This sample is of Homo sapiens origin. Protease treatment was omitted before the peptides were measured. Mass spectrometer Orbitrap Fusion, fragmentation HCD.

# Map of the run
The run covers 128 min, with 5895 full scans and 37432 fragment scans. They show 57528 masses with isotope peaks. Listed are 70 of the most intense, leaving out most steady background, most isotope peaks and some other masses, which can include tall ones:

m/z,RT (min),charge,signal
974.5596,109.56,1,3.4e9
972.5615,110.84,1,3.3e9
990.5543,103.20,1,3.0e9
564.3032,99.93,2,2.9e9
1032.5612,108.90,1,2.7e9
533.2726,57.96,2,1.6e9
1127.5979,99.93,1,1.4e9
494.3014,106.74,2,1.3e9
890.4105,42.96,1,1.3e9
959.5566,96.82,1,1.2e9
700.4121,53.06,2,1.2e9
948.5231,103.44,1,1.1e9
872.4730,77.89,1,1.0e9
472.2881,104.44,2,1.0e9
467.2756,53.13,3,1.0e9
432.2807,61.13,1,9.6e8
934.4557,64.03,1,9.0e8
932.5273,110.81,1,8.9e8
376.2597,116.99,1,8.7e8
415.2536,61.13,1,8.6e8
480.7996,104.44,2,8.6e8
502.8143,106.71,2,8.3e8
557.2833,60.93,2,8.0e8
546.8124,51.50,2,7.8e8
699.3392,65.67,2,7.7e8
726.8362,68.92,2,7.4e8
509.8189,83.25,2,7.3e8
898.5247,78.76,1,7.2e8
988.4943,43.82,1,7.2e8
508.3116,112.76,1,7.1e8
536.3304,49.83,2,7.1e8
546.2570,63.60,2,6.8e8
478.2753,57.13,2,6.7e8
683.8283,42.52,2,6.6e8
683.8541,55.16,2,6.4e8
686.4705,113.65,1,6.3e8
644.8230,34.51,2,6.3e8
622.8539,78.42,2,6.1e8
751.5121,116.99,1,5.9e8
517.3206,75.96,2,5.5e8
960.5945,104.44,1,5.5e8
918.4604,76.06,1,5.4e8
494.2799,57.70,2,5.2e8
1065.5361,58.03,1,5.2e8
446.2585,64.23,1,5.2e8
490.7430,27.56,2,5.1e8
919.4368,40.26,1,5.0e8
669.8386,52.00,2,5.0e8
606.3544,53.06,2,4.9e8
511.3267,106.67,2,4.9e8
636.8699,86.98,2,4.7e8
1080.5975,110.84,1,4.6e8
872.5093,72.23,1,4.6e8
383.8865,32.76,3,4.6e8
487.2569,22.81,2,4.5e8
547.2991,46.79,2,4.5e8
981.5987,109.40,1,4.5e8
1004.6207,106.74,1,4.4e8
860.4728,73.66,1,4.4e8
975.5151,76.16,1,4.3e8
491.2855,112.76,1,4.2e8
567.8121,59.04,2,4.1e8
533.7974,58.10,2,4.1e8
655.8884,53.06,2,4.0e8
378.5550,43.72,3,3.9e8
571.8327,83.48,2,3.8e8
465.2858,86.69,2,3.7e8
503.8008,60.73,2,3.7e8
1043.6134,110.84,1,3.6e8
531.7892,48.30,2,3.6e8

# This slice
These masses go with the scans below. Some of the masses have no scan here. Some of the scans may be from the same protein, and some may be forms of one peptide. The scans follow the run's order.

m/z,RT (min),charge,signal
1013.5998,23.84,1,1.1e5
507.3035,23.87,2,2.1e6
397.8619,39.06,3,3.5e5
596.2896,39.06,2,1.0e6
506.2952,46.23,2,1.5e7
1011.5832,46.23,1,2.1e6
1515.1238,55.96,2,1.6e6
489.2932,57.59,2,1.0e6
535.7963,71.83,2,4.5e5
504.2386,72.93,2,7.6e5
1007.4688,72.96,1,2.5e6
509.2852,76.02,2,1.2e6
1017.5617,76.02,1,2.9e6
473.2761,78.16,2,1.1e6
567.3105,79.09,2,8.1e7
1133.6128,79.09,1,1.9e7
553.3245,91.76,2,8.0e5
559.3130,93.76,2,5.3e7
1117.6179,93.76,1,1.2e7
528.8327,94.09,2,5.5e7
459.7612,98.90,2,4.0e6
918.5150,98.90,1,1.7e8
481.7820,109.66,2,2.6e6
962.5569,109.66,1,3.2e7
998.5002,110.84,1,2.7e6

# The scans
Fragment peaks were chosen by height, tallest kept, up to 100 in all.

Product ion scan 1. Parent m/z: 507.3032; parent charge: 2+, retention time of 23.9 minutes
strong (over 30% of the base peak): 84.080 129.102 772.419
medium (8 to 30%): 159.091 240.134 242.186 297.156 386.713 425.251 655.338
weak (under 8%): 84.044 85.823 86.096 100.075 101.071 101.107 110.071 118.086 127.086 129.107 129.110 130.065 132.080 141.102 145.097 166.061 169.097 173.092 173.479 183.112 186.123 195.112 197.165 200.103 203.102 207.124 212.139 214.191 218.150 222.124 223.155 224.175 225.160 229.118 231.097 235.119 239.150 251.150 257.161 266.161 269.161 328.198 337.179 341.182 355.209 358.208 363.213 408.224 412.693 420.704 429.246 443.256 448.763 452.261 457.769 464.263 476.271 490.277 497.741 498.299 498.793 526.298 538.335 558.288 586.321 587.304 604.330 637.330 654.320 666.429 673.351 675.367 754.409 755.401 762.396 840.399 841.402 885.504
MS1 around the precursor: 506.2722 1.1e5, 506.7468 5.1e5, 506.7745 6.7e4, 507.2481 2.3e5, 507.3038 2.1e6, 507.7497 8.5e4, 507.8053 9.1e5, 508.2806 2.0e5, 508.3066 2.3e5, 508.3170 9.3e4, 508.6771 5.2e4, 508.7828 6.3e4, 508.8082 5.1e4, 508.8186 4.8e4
Annotation: 118.086 y1 +V, 476.271 y4 +KTE, 604.330 y5 +Q, 675.367 y6 +A, 772.419 y7 +P, 386.713 y7^2, 885.504 y8 +L, 443.256 y8^2, 242.186 b2 +KL, 538.335 b5 +PAQ, 666.429 b6 +K, 448.763 b8^2 +TE, 100.075 y1-H2O, 229.118 y2-H2O, 586.321 y5-H2O, 587.304 y5-NH3, 754.409 y7-H2O, 224.175 b2-H2O, 225.160 b2-NH3, 101.107 a1, 214.191 a2, 498.299 precursor-H2O^2, 498.793 precursor-NH3^2, 297.156 internal PAQ, 328.198 internal AQK, 358.208 internal QKT, 425.251 internal PAQK, 429.246 internal AQKT, 526.298 internal PAQKT, 655.338 internal PAQKTE, 84.044 Imm-E-H2O, 84.080 Imm-K-NH3, 86.096 Imm-L/I, 101.071 Imm-Q
Rank 1: KLPAQKTEV, firm, 99%
From: Xanthine dehydrogenase/oxidase (XDH, P47989)
Probable second peptide in the scan: ATWSDPHKA (2+), giving 173.092 b2, 218.150 y2, 355.209 y3, 452.261 y4, 654.320 y6, 840.399 y7

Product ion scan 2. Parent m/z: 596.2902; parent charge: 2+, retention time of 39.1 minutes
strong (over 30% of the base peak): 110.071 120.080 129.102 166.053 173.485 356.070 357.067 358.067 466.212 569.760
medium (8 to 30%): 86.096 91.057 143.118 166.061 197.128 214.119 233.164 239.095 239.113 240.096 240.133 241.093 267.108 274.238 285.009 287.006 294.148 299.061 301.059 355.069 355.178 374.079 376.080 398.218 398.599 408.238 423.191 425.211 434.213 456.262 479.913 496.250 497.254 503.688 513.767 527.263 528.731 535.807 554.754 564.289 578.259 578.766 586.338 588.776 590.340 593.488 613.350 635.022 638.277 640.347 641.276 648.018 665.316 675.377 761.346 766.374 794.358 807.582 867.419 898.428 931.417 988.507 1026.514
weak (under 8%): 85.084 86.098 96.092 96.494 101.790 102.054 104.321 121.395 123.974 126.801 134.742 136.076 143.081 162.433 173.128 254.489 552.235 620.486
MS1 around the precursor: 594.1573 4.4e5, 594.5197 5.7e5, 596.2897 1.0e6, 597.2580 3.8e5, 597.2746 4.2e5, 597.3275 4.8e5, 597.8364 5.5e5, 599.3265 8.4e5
Annotation: 166.053 y1 +M(ox), 294.148 y2 +K, 423.191 y3 +E, 552.235 y4 +E, 665.316 y5 +L, 794.358 y6 +E, 931.417 y7 +H, 466.212 y7^2, 398.218 b3 +FLH, 527.263 b4 +E, 640.347 b5 +L, 898.428 b7 +EE, 1026.514 b8 +K, 513.767 b8^2, 867.419 y7-CH4SO, 434.213 y7-CH4SO^2, 233.164 a2, 564.289 precursor-CH4SO^2, 86.096 Imm-L/I, 102.054 Imm-E, 110.071 Imm-H, 120.080 Imm-F
Rank 1: FLHELEEKM(ox), firm, 99%
From: Nuclear pore complex protein Nup155 (NUP155, O75694)

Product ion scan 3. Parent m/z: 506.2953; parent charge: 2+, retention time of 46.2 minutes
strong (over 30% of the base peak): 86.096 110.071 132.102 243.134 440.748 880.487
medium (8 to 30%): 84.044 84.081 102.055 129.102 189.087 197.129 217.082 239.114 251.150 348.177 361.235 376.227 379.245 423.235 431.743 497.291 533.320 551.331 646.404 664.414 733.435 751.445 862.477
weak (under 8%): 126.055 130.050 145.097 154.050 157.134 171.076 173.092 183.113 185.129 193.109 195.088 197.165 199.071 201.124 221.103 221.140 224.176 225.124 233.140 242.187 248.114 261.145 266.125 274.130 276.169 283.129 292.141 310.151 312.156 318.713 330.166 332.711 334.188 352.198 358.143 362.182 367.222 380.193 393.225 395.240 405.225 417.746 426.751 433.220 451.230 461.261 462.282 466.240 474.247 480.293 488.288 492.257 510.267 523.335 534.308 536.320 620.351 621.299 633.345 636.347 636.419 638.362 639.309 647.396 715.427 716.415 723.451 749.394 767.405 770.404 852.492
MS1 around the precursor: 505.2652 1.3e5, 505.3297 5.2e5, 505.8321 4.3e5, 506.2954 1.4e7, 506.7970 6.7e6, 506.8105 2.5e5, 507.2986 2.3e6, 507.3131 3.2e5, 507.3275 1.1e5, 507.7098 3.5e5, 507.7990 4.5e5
Annotation: 132.102 y1 +L, 261.145 y2 +E, 348.177 y3 +S, 461.261 y4 +L, 633.345 y6 +TA, 770.404 y7 +H, 242.187 b2 +KL, 379.245 b3 +H, 480.293 b4 +T, 551.331 b5 +A, 276.169 b5^2, 664.414 b6 +L, 332.711 b6^2, 751.445 b7 +S, 376.227 b7^2, 880.487 b8 +E, 440.748 b8^2, 243.134 y2-H2O, 330.166 y3-H2O, 224.176 b2-H2O, 361.235 b3-H2O, 462.282 b4-H2O, 533.320 b5-H2O, 534.308 b5-NH3, 646.404 b6-H2O, 733.435 b7-H2O, 367.222 b7-H2O^2, 862.477 b8-H2O, 431.743 b8-H2O^2, 523.335 a5, 636.419 a6, 723.451 a7, 852.492 a8, 497.291 precursor-H2O^2, 145.097 internal TA-CO, 157.134 internal AL-CO, 173.092 internal TA, 183.113 internal LS-H2O, 185.129 internal AL, 189.087 internal SE-CO, 199.071 internal SE-H2O, 201.124 internal LS, 217.082 internal SE, 221.103 internal HT-H2O, 239.114 internal HT, 251.150 internal LH, 292.141 internal HTA-H2O, 310.151 internal HTA, 334.188 internal LHT-H2O, 352.198 internal LHT, 423.235 internal LHTA, 84.044 Imm-E-H2O, 84.081 Imm-K-NH3, 86.096 Imm-L/I, 102.055 Imm-E, 110.071 Imm-H
Rank 1: KLHTALSEL, firm, 99%
From: Nck-associated protein 1 (NCKAP1, Q9Y2A7)

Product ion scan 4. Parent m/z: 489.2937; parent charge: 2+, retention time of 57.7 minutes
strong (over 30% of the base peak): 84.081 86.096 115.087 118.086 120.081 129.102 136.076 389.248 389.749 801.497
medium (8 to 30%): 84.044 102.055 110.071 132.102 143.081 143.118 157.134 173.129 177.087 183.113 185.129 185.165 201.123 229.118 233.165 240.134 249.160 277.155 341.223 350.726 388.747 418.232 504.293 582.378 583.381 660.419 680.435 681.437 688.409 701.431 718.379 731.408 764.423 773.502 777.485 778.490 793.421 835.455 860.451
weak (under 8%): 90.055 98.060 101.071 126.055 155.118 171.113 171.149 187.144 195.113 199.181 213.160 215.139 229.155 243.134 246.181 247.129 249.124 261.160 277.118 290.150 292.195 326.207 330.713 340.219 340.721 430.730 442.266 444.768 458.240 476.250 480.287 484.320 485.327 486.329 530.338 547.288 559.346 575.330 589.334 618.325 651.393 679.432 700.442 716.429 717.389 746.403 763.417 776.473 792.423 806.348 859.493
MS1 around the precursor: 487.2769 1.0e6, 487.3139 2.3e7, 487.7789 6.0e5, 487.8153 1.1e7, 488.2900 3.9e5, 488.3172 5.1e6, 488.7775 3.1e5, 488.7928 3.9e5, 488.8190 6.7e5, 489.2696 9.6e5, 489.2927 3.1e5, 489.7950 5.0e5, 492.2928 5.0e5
Annotation: 90.055 y1 +A, 177.087 y2 +S, 701.431 y7, 277.155 b2 +YI, 504.293 b4 +AR, 575.330 b5 +A, 688.409 b6 +I, 801.497 b7 +L, 444.768 b8^2 +S, 249.160 a2, 660.419 a6, 773.502 a7, 480.287 precursor-H2O^2, 86.096 Imm-L/I, 136.076 Imm-Y
Rank 1: YIARAILSA, firm, 99%
From: Nuclear pore complex protein Nup155 (NUP155, O75694)

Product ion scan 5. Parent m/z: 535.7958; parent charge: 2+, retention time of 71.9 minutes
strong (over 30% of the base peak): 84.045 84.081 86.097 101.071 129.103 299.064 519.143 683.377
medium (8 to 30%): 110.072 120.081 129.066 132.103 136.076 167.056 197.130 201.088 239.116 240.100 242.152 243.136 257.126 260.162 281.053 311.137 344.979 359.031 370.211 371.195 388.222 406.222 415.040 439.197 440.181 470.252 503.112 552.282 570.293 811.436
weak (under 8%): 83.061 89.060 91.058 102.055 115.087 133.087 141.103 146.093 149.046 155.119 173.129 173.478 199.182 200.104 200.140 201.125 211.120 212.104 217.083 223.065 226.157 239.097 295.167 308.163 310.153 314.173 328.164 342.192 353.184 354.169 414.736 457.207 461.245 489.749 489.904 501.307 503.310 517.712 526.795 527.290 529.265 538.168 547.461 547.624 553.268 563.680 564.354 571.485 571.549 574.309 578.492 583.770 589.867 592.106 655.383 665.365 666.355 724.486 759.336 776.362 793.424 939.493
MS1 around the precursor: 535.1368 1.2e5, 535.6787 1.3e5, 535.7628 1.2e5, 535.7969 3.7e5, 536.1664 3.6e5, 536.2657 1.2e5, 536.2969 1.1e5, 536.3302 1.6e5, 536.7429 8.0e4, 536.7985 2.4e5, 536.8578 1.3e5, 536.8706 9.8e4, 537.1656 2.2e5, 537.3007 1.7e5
Annotation: 132.103 y1 +L, 260.162 y2 +Q, 388.222 y3 +Q, 501.307 y4 +I, 257.126 b2 +QQ, 328.164 b3 +A, 457.207 b4 +E, 570.293 b5 +L, 683.377 b6 +I, 811.436 b7 +Q, 939.493 b8 +Q, 242.152 y2-H2O, 243.136 y2-NH3, 370.211 y3-H2O, 371.195 y3-NH3, 239.116 b2-H2O, 240.100 b2-NH3, 310.153 b3-H2O, 311.137 b3-NH3, 439.197 b4-H2O, 440.181 b4-NH3, 552.282 b5-H2O, 553.268 b5-NH3, 665.365 b6-H2O, 666.355 b6-NH3, 793.424 b7-H2O, 101.071 a1, 655.383 a6, 526.795 precursor-H2O^2, 527.290 precursor-NH3^2, 314.173 internal AEL, 84.045 Imm-E-H2O, 86.097 Imm-L/I, 102.055 Imm-E
Rank 1: QQAELIQQL, firm, 99%
From: Centlein (CNTLN, Q9NXG0)

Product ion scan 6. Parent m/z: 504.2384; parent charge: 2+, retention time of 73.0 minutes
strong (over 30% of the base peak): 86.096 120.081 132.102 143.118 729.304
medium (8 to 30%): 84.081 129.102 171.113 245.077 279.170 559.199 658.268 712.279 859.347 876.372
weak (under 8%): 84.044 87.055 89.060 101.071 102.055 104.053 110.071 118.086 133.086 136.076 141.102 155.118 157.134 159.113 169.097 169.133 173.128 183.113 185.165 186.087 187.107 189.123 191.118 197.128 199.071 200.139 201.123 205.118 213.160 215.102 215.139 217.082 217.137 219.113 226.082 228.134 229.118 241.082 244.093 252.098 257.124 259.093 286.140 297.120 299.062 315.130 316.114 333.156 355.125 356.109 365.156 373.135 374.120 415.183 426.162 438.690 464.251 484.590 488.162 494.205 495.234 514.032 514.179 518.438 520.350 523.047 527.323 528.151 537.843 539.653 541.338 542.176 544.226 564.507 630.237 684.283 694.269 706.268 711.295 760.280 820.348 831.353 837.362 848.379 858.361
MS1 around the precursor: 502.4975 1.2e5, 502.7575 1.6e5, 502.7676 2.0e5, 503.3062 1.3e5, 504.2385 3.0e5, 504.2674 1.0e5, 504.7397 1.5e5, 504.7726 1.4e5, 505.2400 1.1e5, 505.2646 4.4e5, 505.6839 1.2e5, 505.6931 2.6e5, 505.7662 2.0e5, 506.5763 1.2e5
Annotation: 132.102 y1 +L, 279.170 y2 +F, 464.251 y4 +NA, 837.362 y7 +DEE, 171.113 b2 +AV, 286.140 b3 +D, 415.183 b4 +E, 544.226 b5 +E, 658.268 b6 +N, 729.304 b7 +A, 876.372 b8 +F, 711.295 b7-H2O, 712.279 b7-NH3, 858.361 b8-H2O, 859.347 b8-NH3, 143.118 a2, 848.379 a8, 495.234 precursor-H2O^2, 186.087 internal NA, 187.107 internal VD-CO, 191.118 internal AF-CO, 215.102 internal VD, 217.082 internal DE-CO, 219.113 internal AF, 226.082 internal EN-H2O, 241.082 internal EE-H2O, 244.093 internal EN, 245.077 internal DE, 259.093 internal EE, 297.120 internal ENA-H2O, 315.130 internal ENA, 333.156 internal NAF, 355.125 internal EEN-H2O, 356.109 internal DEE-H2O, 373.135 internal EEN, 374.120 internal DEE, 488.162 internal DEEN, 84.044 Imm-E-H2O, 86.096 Imm-L/I, 87.055 Imm-N, 102.055 Imm-E, 120.081 Imm-F
Rank 1: AVDEENAFL, firm, 99%
From: Centlein (CNTLN, Q9NXG0)

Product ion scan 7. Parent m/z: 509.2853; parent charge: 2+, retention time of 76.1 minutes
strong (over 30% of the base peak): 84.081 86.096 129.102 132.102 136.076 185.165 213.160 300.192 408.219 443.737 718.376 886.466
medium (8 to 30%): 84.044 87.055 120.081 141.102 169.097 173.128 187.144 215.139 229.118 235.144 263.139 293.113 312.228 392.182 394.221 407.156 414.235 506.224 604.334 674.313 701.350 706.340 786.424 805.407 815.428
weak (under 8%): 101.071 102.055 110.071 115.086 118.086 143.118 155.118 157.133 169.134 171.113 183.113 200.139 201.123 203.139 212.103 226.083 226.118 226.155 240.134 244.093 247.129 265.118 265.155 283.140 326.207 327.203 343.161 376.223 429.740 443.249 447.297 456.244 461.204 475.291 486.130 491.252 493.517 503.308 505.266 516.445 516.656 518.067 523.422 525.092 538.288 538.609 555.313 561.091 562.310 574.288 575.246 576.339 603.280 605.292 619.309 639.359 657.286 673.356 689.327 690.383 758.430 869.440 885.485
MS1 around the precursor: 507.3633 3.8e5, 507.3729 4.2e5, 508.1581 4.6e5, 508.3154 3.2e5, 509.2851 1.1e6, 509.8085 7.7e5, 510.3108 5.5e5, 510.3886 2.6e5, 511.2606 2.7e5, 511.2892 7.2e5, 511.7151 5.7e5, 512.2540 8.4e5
Annotation: 132.102 y1 +L, 203.139 y2 +A, 300.192 y3 +P, 414.235 y4 +N, 706.340 y6 +YE, 805.407 y7 +V, 213.160 b2 +VL, 312.228 b3 +V, 475.291 b4 +Y, 604.334 b5 +E, 718.376 b6 +N, 815.428 b7 +P, 886.466 b8 +A, 701.350 b6-NH3, 869.440 b8-NH3, 185.165 a2, 447.297 a4, 576.339 a5, 690.383 a6, 141.102 internal PA-CO, 169.097 internal PA, 212.103 internal NP, 226.083 internal EN-H2O, 235.144 internal VY-CO, 244.093 internal EN, 263.139 internal VY, 265.118 internal YE-CO, 283.140 internal NPA, 293.113 internal YE, 376.223 internal LVY, 392.182 internal VYE, 407.156 internal YEN, 505.266 internal LVYE, 506.224 internal VYEN, 84.044 Imm-E-H2O, 86.096 Imm-L/I, 87.055 Imm-N, 102.055 Imm-E, 136.076 Imm-Y
Rank 1: VLVYENPAL, firm, 99%
From: Peptide-N(4)-(N-acetyl-beta-glucosaminyl)asparagine amidase (NGLY1, Q96IV0)

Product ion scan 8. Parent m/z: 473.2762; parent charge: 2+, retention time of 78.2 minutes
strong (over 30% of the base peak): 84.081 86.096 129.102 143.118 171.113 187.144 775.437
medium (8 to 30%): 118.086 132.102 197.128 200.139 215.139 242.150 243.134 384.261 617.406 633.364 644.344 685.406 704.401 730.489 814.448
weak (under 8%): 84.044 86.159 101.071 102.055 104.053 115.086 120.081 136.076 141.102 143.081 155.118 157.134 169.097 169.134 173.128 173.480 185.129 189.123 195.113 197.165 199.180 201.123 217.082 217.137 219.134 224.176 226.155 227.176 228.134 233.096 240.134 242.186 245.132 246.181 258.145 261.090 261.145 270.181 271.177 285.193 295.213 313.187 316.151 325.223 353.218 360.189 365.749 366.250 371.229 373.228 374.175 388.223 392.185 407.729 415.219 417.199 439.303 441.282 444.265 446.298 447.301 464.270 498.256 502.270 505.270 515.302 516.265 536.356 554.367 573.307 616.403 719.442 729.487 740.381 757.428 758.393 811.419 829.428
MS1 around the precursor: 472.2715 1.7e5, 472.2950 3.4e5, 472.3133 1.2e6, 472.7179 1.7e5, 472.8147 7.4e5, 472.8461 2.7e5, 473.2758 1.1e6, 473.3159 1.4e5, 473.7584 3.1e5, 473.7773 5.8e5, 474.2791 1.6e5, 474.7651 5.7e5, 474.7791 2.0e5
Annotation: 132.102 y1 +L, 261.145 y2 +E, 392.185 y3 +M, 505.270 y4 +L, 633.364 y5 +K, 704.401 y6 +A, 775.437 y7 +A, 388.223 y7^2, 171.113 b2 +GL, 242.150 b3 +A, 313.187 b4 +A, 441.282 b5 +K, 554.367 b6 +L, 685.406 b7 +M, 814.448 b8 +E, 407.729 b8^2, 243.134 y2-H2O, 374.175 y3-H2O, 757.428 y7-H2O, 536.356 b6-H2O, 143.118 a2, 285.193 a4, 464.270 precursor-H2O^2, 115.086 internal AA-CO, 143.081 internal AA, 157.134 internal LA-CO, 185.129 internal LA, 200.139 internal AK, 217.137 internal LM-CO, 233.096 internal ME-CO, 242.186 internal KL, 245.132 internal LM, 261.090 internal ME, 271.177 internal AAK, 373.228 internal KLM, 384.261 internal LAAK, 444.265 internal AKLM, 502.270 internal KLME, 84.044 Imm-E-H2O, 84.081 Imm-K-NH3, 86.096 Imm-L/I, 102.055 Imm-E, 104.053 Imm-M
Rank 1: GLAAKLMEL, firm, 99%
From: N-alpha-acetyltransferase 20 (NAA20, P61599)
Probable second peptide in the scan: TVTDVIEAV (2+), giving 118.086 y1, 189.123 y2, 201.123 b2, 417.199 b4, 516.265 b5, 758.393 b7, 829.428 b8

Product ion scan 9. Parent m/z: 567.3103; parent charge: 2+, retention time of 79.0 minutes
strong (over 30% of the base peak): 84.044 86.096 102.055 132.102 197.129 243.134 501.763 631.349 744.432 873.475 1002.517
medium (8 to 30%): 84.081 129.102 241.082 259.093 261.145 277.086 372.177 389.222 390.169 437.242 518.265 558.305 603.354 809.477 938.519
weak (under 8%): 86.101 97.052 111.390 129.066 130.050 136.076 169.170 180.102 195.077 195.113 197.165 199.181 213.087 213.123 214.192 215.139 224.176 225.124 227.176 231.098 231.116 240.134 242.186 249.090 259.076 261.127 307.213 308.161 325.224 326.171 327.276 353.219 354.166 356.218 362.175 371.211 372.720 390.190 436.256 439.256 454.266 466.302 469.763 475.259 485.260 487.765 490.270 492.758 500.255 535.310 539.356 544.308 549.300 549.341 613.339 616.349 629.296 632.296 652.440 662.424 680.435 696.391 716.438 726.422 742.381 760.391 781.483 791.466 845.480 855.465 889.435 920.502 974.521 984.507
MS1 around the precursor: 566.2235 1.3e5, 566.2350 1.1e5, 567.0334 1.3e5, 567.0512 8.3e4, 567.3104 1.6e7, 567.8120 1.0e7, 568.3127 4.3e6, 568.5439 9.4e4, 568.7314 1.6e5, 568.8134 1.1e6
Annotation: 132.102 y1 +I, 261.145 y2 +E, 390.190 y3 +E, 242.186 b2 +KL, 389.222 b3 +M(ox), 518.265 b4 +E, 631.349 b5 +L, 744.432 b6 +L, 372.720 b6^2, 873.475 b7 +E, 437.242 b7^2, 1002.517 b8 +E, 501.763 b8^2, 243.134 y2-H2O, 372.177 y3-H2O, 485.260 y4-H2O, 224.176 b2-H2O, 325.224 b3-CH4SO, 371.211 b3-H2O, 454.266 b4-CH4SO, 500.255 b4-H2O, 613.339 b5-H2O, 680.435 b6-CH4SO, 726.422 b6-H2O, 809.477 b7-CH4SO, 855.465 b7-H2O, 938.519 b8-CH4SO, 984.507 b8-H2O, 492.758 b8-H2O^2, 214.192 a2, 490.270 a4, 603.354 a5, 716.438 a6, 845.480 a7, 974.521 a8, 535.310 precursor-CH4SO^2, 558.305 precursor-H2O^2, 199.181 internal LL-CO, 227.176 internal LL, 231.098 internal EE-CO, 241.082 internal EE-H2O, 249.090 internal M(ox)E-CO, 259.076 internal M(ox)E-H2O, 259.093 internal EE, 261.127 internal LM(ox), 277.086 internal M(ox)E, 356.218 internal ELL, 390.169 internal LM(ox)E, 84.044 Imm-E-H2O, 84.081 Imm-K-NH3, 86.096 Imm-L/I, 102.055 Imm-E
Rank 1: KLM(ox)ELLEEI, firm, 99%
From: N-alpha-acetyltransferase 20 (NAA20, P61599)

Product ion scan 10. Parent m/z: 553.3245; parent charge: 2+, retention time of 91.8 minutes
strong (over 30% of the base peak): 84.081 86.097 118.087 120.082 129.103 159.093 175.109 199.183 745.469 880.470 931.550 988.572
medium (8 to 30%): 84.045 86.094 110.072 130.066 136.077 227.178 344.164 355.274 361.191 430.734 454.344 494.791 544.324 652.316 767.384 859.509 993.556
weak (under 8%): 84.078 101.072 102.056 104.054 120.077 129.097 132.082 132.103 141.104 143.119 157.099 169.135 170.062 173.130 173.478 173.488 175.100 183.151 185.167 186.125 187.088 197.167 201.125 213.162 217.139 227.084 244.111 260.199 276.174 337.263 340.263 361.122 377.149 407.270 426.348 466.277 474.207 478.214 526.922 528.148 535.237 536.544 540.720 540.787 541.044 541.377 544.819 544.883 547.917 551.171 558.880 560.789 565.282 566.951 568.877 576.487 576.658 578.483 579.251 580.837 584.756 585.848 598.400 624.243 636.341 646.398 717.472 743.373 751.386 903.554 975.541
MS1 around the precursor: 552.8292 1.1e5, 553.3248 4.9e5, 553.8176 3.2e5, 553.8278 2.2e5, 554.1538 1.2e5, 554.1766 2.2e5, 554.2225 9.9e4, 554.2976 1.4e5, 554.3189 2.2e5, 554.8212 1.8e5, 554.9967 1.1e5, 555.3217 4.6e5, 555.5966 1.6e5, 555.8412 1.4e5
Annotation: 118.087 y1 +V, 175.109 y2 +G, 361.191 y3 +W, 565.282 y5 +GF, 652.316 y6 +S, 751.386 y7 +V, 355.274 b3 +KLL, 454.344 b4 +V, 541.377 b5 +S, 598.400 b6 +G, 745.469 b7 +F, 931.550 b8 +W, 466.277 b8^2, 988.572 b9 +G, 494.791 b9^2, 157.099 y2-H2O, 337.263 b3-H2O, 426.348 a4, 717.472 a7, 903.554 a8, 544.324 precursor-H2O^2, 544.819 precursor-NH3^2, 185.167 internal LV-CO, 199.183 internal LL-CO, 213.162 internal LV, 227.178 internal LL, 244.111 internal WG, 478.214 internal SGFW, 84.081 Imm-K-NH3, 86.097 Imm-L/I, 120.082 Imm-F, 159.093 Imm-W
Rank 1: KLLVSGFWGV, firm, 99%
From: 7-dehydrocholesterol reductase (DHCR7, Q9UBM7)

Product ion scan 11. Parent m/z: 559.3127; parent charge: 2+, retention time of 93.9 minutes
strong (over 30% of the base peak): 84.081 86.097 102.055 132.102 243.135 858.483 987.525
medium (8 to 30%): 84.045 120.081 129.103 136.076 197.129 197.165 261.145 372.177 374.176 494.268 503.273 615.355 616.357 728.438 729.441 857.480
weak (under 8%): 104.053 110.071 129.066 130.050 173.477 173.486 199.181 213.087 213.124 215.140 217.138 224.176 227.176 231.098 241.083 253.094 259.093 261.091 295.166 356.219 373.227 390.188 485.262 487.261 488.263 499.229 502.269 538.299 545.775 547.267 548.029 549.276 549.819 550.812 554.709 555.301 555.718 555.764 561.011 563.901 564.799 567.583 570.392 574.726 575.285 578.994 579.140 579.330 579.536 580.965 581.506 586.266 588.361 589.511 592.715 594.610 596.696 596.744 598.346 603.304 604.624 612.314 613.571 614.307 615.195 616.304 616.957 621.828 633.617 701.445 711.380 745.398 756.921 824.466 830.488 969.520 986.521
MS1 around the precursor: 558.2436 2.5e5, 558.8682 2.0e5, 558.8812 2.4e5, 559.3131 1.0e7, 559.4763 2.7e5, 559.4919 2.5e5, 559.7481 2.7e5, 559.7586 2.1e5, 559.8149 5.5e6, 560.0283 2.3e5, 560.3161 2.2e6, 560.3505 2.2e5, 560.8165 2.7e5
Relative to scan 9, the neutral mass is about 16.00 Da lighter. Recurring here: that scan's y1, y2 and y3. Moved by the same mass: that scan's b3 to 373.227, b4 to 502.269, b5 to 615.355, b6 to 728.438, b7 to 857.480.
Annotation: 132.102 y1 +I, 261.145 y2 +E, 390.188 y3 +E, 503.273 y4 +L, 616.357 y5 +L, 745.398 y6 +E, 373.227 b3 +KLM, 502.269 b4 +E, 615.355 b5 +L, 728.438 b6 +L, 857.480 b7 +E, 986.521 b8 +E, 243.135 y2-H2O, 372.177 y3-H2O, 485.262 y4-H2O, 598.346 y5-H2O, 224.176 b2-H2O, 356.219 internal ELL, 374.176 internal LME, 487.261 internal LMEL, 84.045 Imm-E-H2O, 84.081 Imm-K-NH3, 86.097 Imm-L/I, 102.055 Imm-E, 104.053 Imm-M
Rank 1: KLMELLEEI, firm, 99%
From: N-alpha-acetyltransferase 20 (NAA20, P61599)

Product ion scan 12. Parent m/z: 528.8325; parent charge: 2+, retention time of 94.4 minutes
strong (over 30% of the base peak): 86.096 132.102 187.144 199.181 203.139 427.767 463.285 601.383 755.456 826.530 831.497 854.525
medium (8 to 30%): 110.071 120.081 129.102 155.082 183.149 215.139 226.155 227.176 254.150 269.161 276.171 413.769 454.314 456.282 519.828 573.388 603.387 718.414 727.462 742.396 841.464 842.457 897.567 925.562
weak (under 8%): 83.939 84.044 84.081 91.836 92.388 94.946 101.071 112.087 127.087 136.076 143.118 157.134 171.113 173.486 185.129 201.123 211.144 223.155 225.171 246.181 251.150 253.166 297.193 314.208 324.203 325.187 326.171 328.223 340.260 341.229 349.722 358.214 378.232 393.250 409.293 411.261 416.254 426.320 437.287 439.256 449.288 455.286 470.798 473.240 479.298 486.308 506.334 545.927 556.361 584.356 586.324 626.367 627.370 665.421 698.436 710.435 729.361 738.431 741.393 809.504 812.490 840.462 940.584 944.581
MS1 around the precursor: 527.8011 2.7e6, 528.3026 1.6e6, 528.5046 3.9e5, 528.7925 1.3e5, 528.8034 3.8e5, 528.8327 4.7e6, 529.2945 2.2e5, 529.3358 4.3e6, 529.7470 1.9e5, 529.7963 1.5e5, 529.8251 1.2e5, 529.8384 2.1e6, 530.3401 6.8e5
Annotation: 132.102 y1 +L, 203.139 y2 +A, 456.282 y5 +PGV, 341.229 b3 +RLA, 454.314 b4 +L, 601.383 b5 +F, 698.436 b6 +P, 349.722 b6^2, 755.456 b7 +G, 378.232 b7^2, 854.525 b8 +V, 427.767 b8^2, 925.562 b9 +A, 463.285 b9^2, 185.129 y2-H2O, 253.166 b2-NH3, 324.203 b3-NH3, 437.287 b4-NH3, 584.356 b5-NH3, 738.431 b7-NH3, 426.320 a4, 573.388 a5, 727.462 a7, 826.530 a8, 897.567 a9, 519.828 precursor-H2O^2, 127.087 internal PG-CO, 143.118 internal VA-CO, 155.082 internal PG, 171.113 internal VA, 254.150 internal PGV, 325.187 internal PGVA, 358.214 internal LFP, 86.096 Imm-L/I, 112.087 Imm-R-NH3, 120.081 Imm-F
Rank 1: RLALFPGVAL, firm, 99%
From: Protein disulfide-isomerase A3 (PDIA3, P30101)
Probable second peptide in the scan: LILDPIFKV (2+), giving 227.176 b2, 246.181 y2, 340.260 b3, 393.250 y3, 455.286 b4, 506.334 y4, 603.387 y5, 665.421 b6, 718.414 y6, 812.490 b7, 831.497 y7, 940.584 b8, 944.581 y8

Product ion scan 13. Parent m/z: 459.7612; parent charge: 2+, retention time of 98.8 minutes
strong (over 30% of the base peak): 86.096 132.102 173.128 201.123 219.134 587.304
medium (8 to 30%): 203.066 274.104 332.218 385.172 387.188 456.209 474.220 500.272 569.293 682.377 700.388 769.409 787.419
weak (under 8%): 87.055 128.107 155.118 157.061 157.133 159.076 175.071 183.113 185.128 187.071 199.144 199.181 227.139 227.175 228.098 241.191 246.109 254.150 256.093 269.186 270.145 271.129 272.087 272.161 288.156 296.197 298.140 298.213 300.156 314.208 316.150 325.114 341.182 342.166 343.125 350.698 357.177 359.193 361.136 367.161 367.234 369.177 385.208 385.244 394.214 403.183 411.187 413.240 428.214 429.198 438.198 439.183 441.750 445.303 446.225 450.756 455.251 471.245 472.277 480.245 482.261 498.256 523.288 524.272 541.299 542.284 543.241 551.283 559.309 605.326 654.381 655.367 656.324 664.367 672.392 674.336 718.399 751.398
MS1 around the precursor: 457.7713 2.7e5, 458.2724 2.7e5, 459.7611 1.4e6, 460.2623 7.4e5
Annotation: 132.102 y1 +L, 219.134 y2 +S, 332.218 y3 +I, 445.303 y4 +L, 718.399 y7 +SDA, 201.123 b2 +SL, 288.156 b3 +S, 403.183 b4 +D, 474.220 b5 +A, 587.304 b6 +L, 700.388 b7 +I, 787.419 b8 +S, 314.208 y3-H2O, 183.113 b2-H2O, 270.145 b3-H2O, 385.172 b4-H2O, 456.209 b5-H2O, 569.293 b6-H2O, 682.377 b7-H2O, 769.409 b8-H2O, 173.128 a2, 446.225 a5, 559.309 a6, 672.392 a7, 450.756 precursor-H2O^2, 157.133 internal AL-CO, 159.076 internal DA-CO, 175.071 internal SD-CO, 185.128 internal AL, 187.071 internal DA, 199.181 internal LI-CO, 203.066 internal SD, 227.175 internal LI, 256.093 internal SDA-H2O, 274.104 internal SDA, 298.140 internal LSD-H2O, 298.213 internal ALI, 300.156 internal DAL, 316.150 internal LSD, 385.244 internal ALIS, 387.188 internal LSDA, 413.240 internal DALI, 86.096 Imm-L/I
Rank 1: SLSDALISL, firm, 99%
From: Nck-associated protein 1 (NCKAP1, Q9Y2A7)

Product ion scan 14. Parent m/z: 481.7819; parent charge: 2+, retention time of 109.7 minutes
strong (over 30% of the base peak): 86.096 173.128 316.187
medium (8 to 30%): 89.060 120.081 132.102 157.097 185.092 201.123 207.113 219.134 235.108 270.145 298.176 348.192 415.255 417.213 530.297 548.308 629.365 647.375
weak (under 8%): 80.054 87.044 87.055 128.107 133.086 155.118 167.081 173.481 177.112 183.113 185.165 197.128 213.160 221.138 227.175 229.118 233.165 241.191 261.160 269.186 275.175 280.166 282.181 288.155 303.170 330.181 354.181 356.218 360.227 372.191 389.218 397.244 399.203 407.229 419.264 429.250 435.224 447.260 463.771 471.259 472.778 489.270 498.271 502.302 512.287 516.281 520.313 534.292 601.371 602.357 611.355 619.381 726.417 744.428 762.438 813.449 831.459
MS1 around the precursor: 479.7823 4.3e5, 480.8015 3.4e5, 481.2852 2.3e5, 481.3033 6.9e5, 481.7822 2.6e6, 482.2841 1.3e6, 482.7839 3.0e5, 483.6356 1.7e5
Annotation: 132.102 y1 +L, 219.134 y2 +S, 316.187 y3 +P, 415.255 y4 +V, 762.438 y7 +SFL, 201.123 b2 +SL, 288.155 b3 +S, 435.224 b4 +F, 548.308 b5 +L, 647.375 b6 +V, 744.428 b7 +P, 831.459 b8 +S, 298.176 y3-H2O, 397.244 y4-H2O, 183.113 b2-H2O, 270.145 b3-H2O, 417.213 b4-H2O, 530.297 b5-H2O, 629.365 b6-H2O, 726.417 b7-H2O, 813.449 b8-H2O, 173.128 a2, 407.229 a4, 520.313 a5, 619.381 a6, 472.778 precursor-H2O^2, 157.097 internal PS-CO, 167.081 internal PS-H2O, 185.092 internal PS, 185.165 internal LV-CO, 197.128 internal VP, 207.113 internal SF-CO, 213.160 internal LV, 233.165 internal FL-CO, 235.108 internal SF, 261.160 internal FL, 330.181 internal LSF-H2O, 348.192 internal LSF, 360.227 internal FLV, 447.260 internal SFLV, 86.096 Imm-L/I, 120.081 Imm-F
Rank 1: SLSFLVPSL, firm, 99%
From: Nuclear pore complex protein Nup155 (NUP155, O75694)

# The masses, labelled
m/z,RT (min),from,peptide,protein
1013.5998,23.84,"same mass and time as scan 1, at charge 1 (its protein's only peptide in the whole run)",KLPAQKTEV,XDH (rests on one peptide)
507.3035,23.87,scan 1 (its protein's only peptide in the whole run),KLPAQKTEV,XDH (rests on one peptide)
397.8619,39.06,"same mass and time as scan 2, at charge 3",FLHELEEKM(ox),NUP155
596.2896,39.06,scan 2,FLHELEEKM(ox),NUP155
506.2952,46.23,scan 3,KLHTALSEL,NCKAP1
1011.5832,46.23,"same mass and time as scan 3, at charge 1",KLHTALSEL,NCKAP1
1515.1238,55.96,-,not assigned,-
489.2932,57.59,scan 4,YIARAILSA,NUP155
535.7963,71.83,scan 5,QQAELIQQL,CNTLN
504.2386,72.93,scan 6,AVDEENAFL,CNTLN
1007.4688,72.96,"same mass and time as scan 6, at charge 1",AVDEENAFL,CNTLN
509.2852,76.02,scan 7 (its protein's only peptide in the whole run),VLVYENPAL,NGLY1 (rests on one peptide)
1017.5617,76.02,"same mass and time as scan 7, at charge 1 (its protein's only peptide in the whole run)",VLVYENPAL,NGLY1 (rests on one peptide)
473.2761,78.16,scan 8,GLAAKLMEL,NAA20
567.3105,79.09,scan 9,KLM(ox)ELLEEI,NAA20
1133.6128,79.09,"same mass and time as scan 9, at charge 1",KLM(ox)ELLEEI,NAA20
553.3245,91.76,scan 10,KLLVSGFWGV,DHCR7
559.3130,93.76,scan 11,KLMELLEEI,NAA20
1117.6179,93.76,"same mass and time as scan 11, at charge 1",KLMELLEEI,NAA20
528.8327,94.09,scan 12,RLALFPGVAL,PDIA3
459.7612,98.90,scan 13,SLSDALISL,NCKAP1
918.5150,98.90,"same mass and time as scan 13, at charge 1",SLSDALISL,NCKAP1
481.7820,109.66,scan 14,SLSFLVPSL,NUP155
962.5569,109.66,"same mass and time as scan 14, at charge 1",SLSFLVPSL,NUP155
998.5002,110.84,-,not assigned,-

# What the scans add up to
- Scans 2, 4 and 14: 3 peptides of Nuclear pore complex protein Nup155 (NUP155, O75694). These scans cover residues 260-268, 1117-1125 and 1140-1148 of its 1391 residues.
- Scans 3 and 13: 2 peptides of Nck-associated protein 1 (NCKAP1, Q9Y2A7). These scans cover residues 202-210 and 677-685 of its 1128 residues.
- Scans 5 and 6: 2 peptides of Centlein (CNTLN, Q9NXG0). These scans cover residues 196-204 and 347-355 of its 1405 residues.
- Scans 8, 9 and 11: 2 peptides of N-alpha-acetyltransferase 20 (NAA20, P61599). These scans cover residues 87-99 of its 178 residues.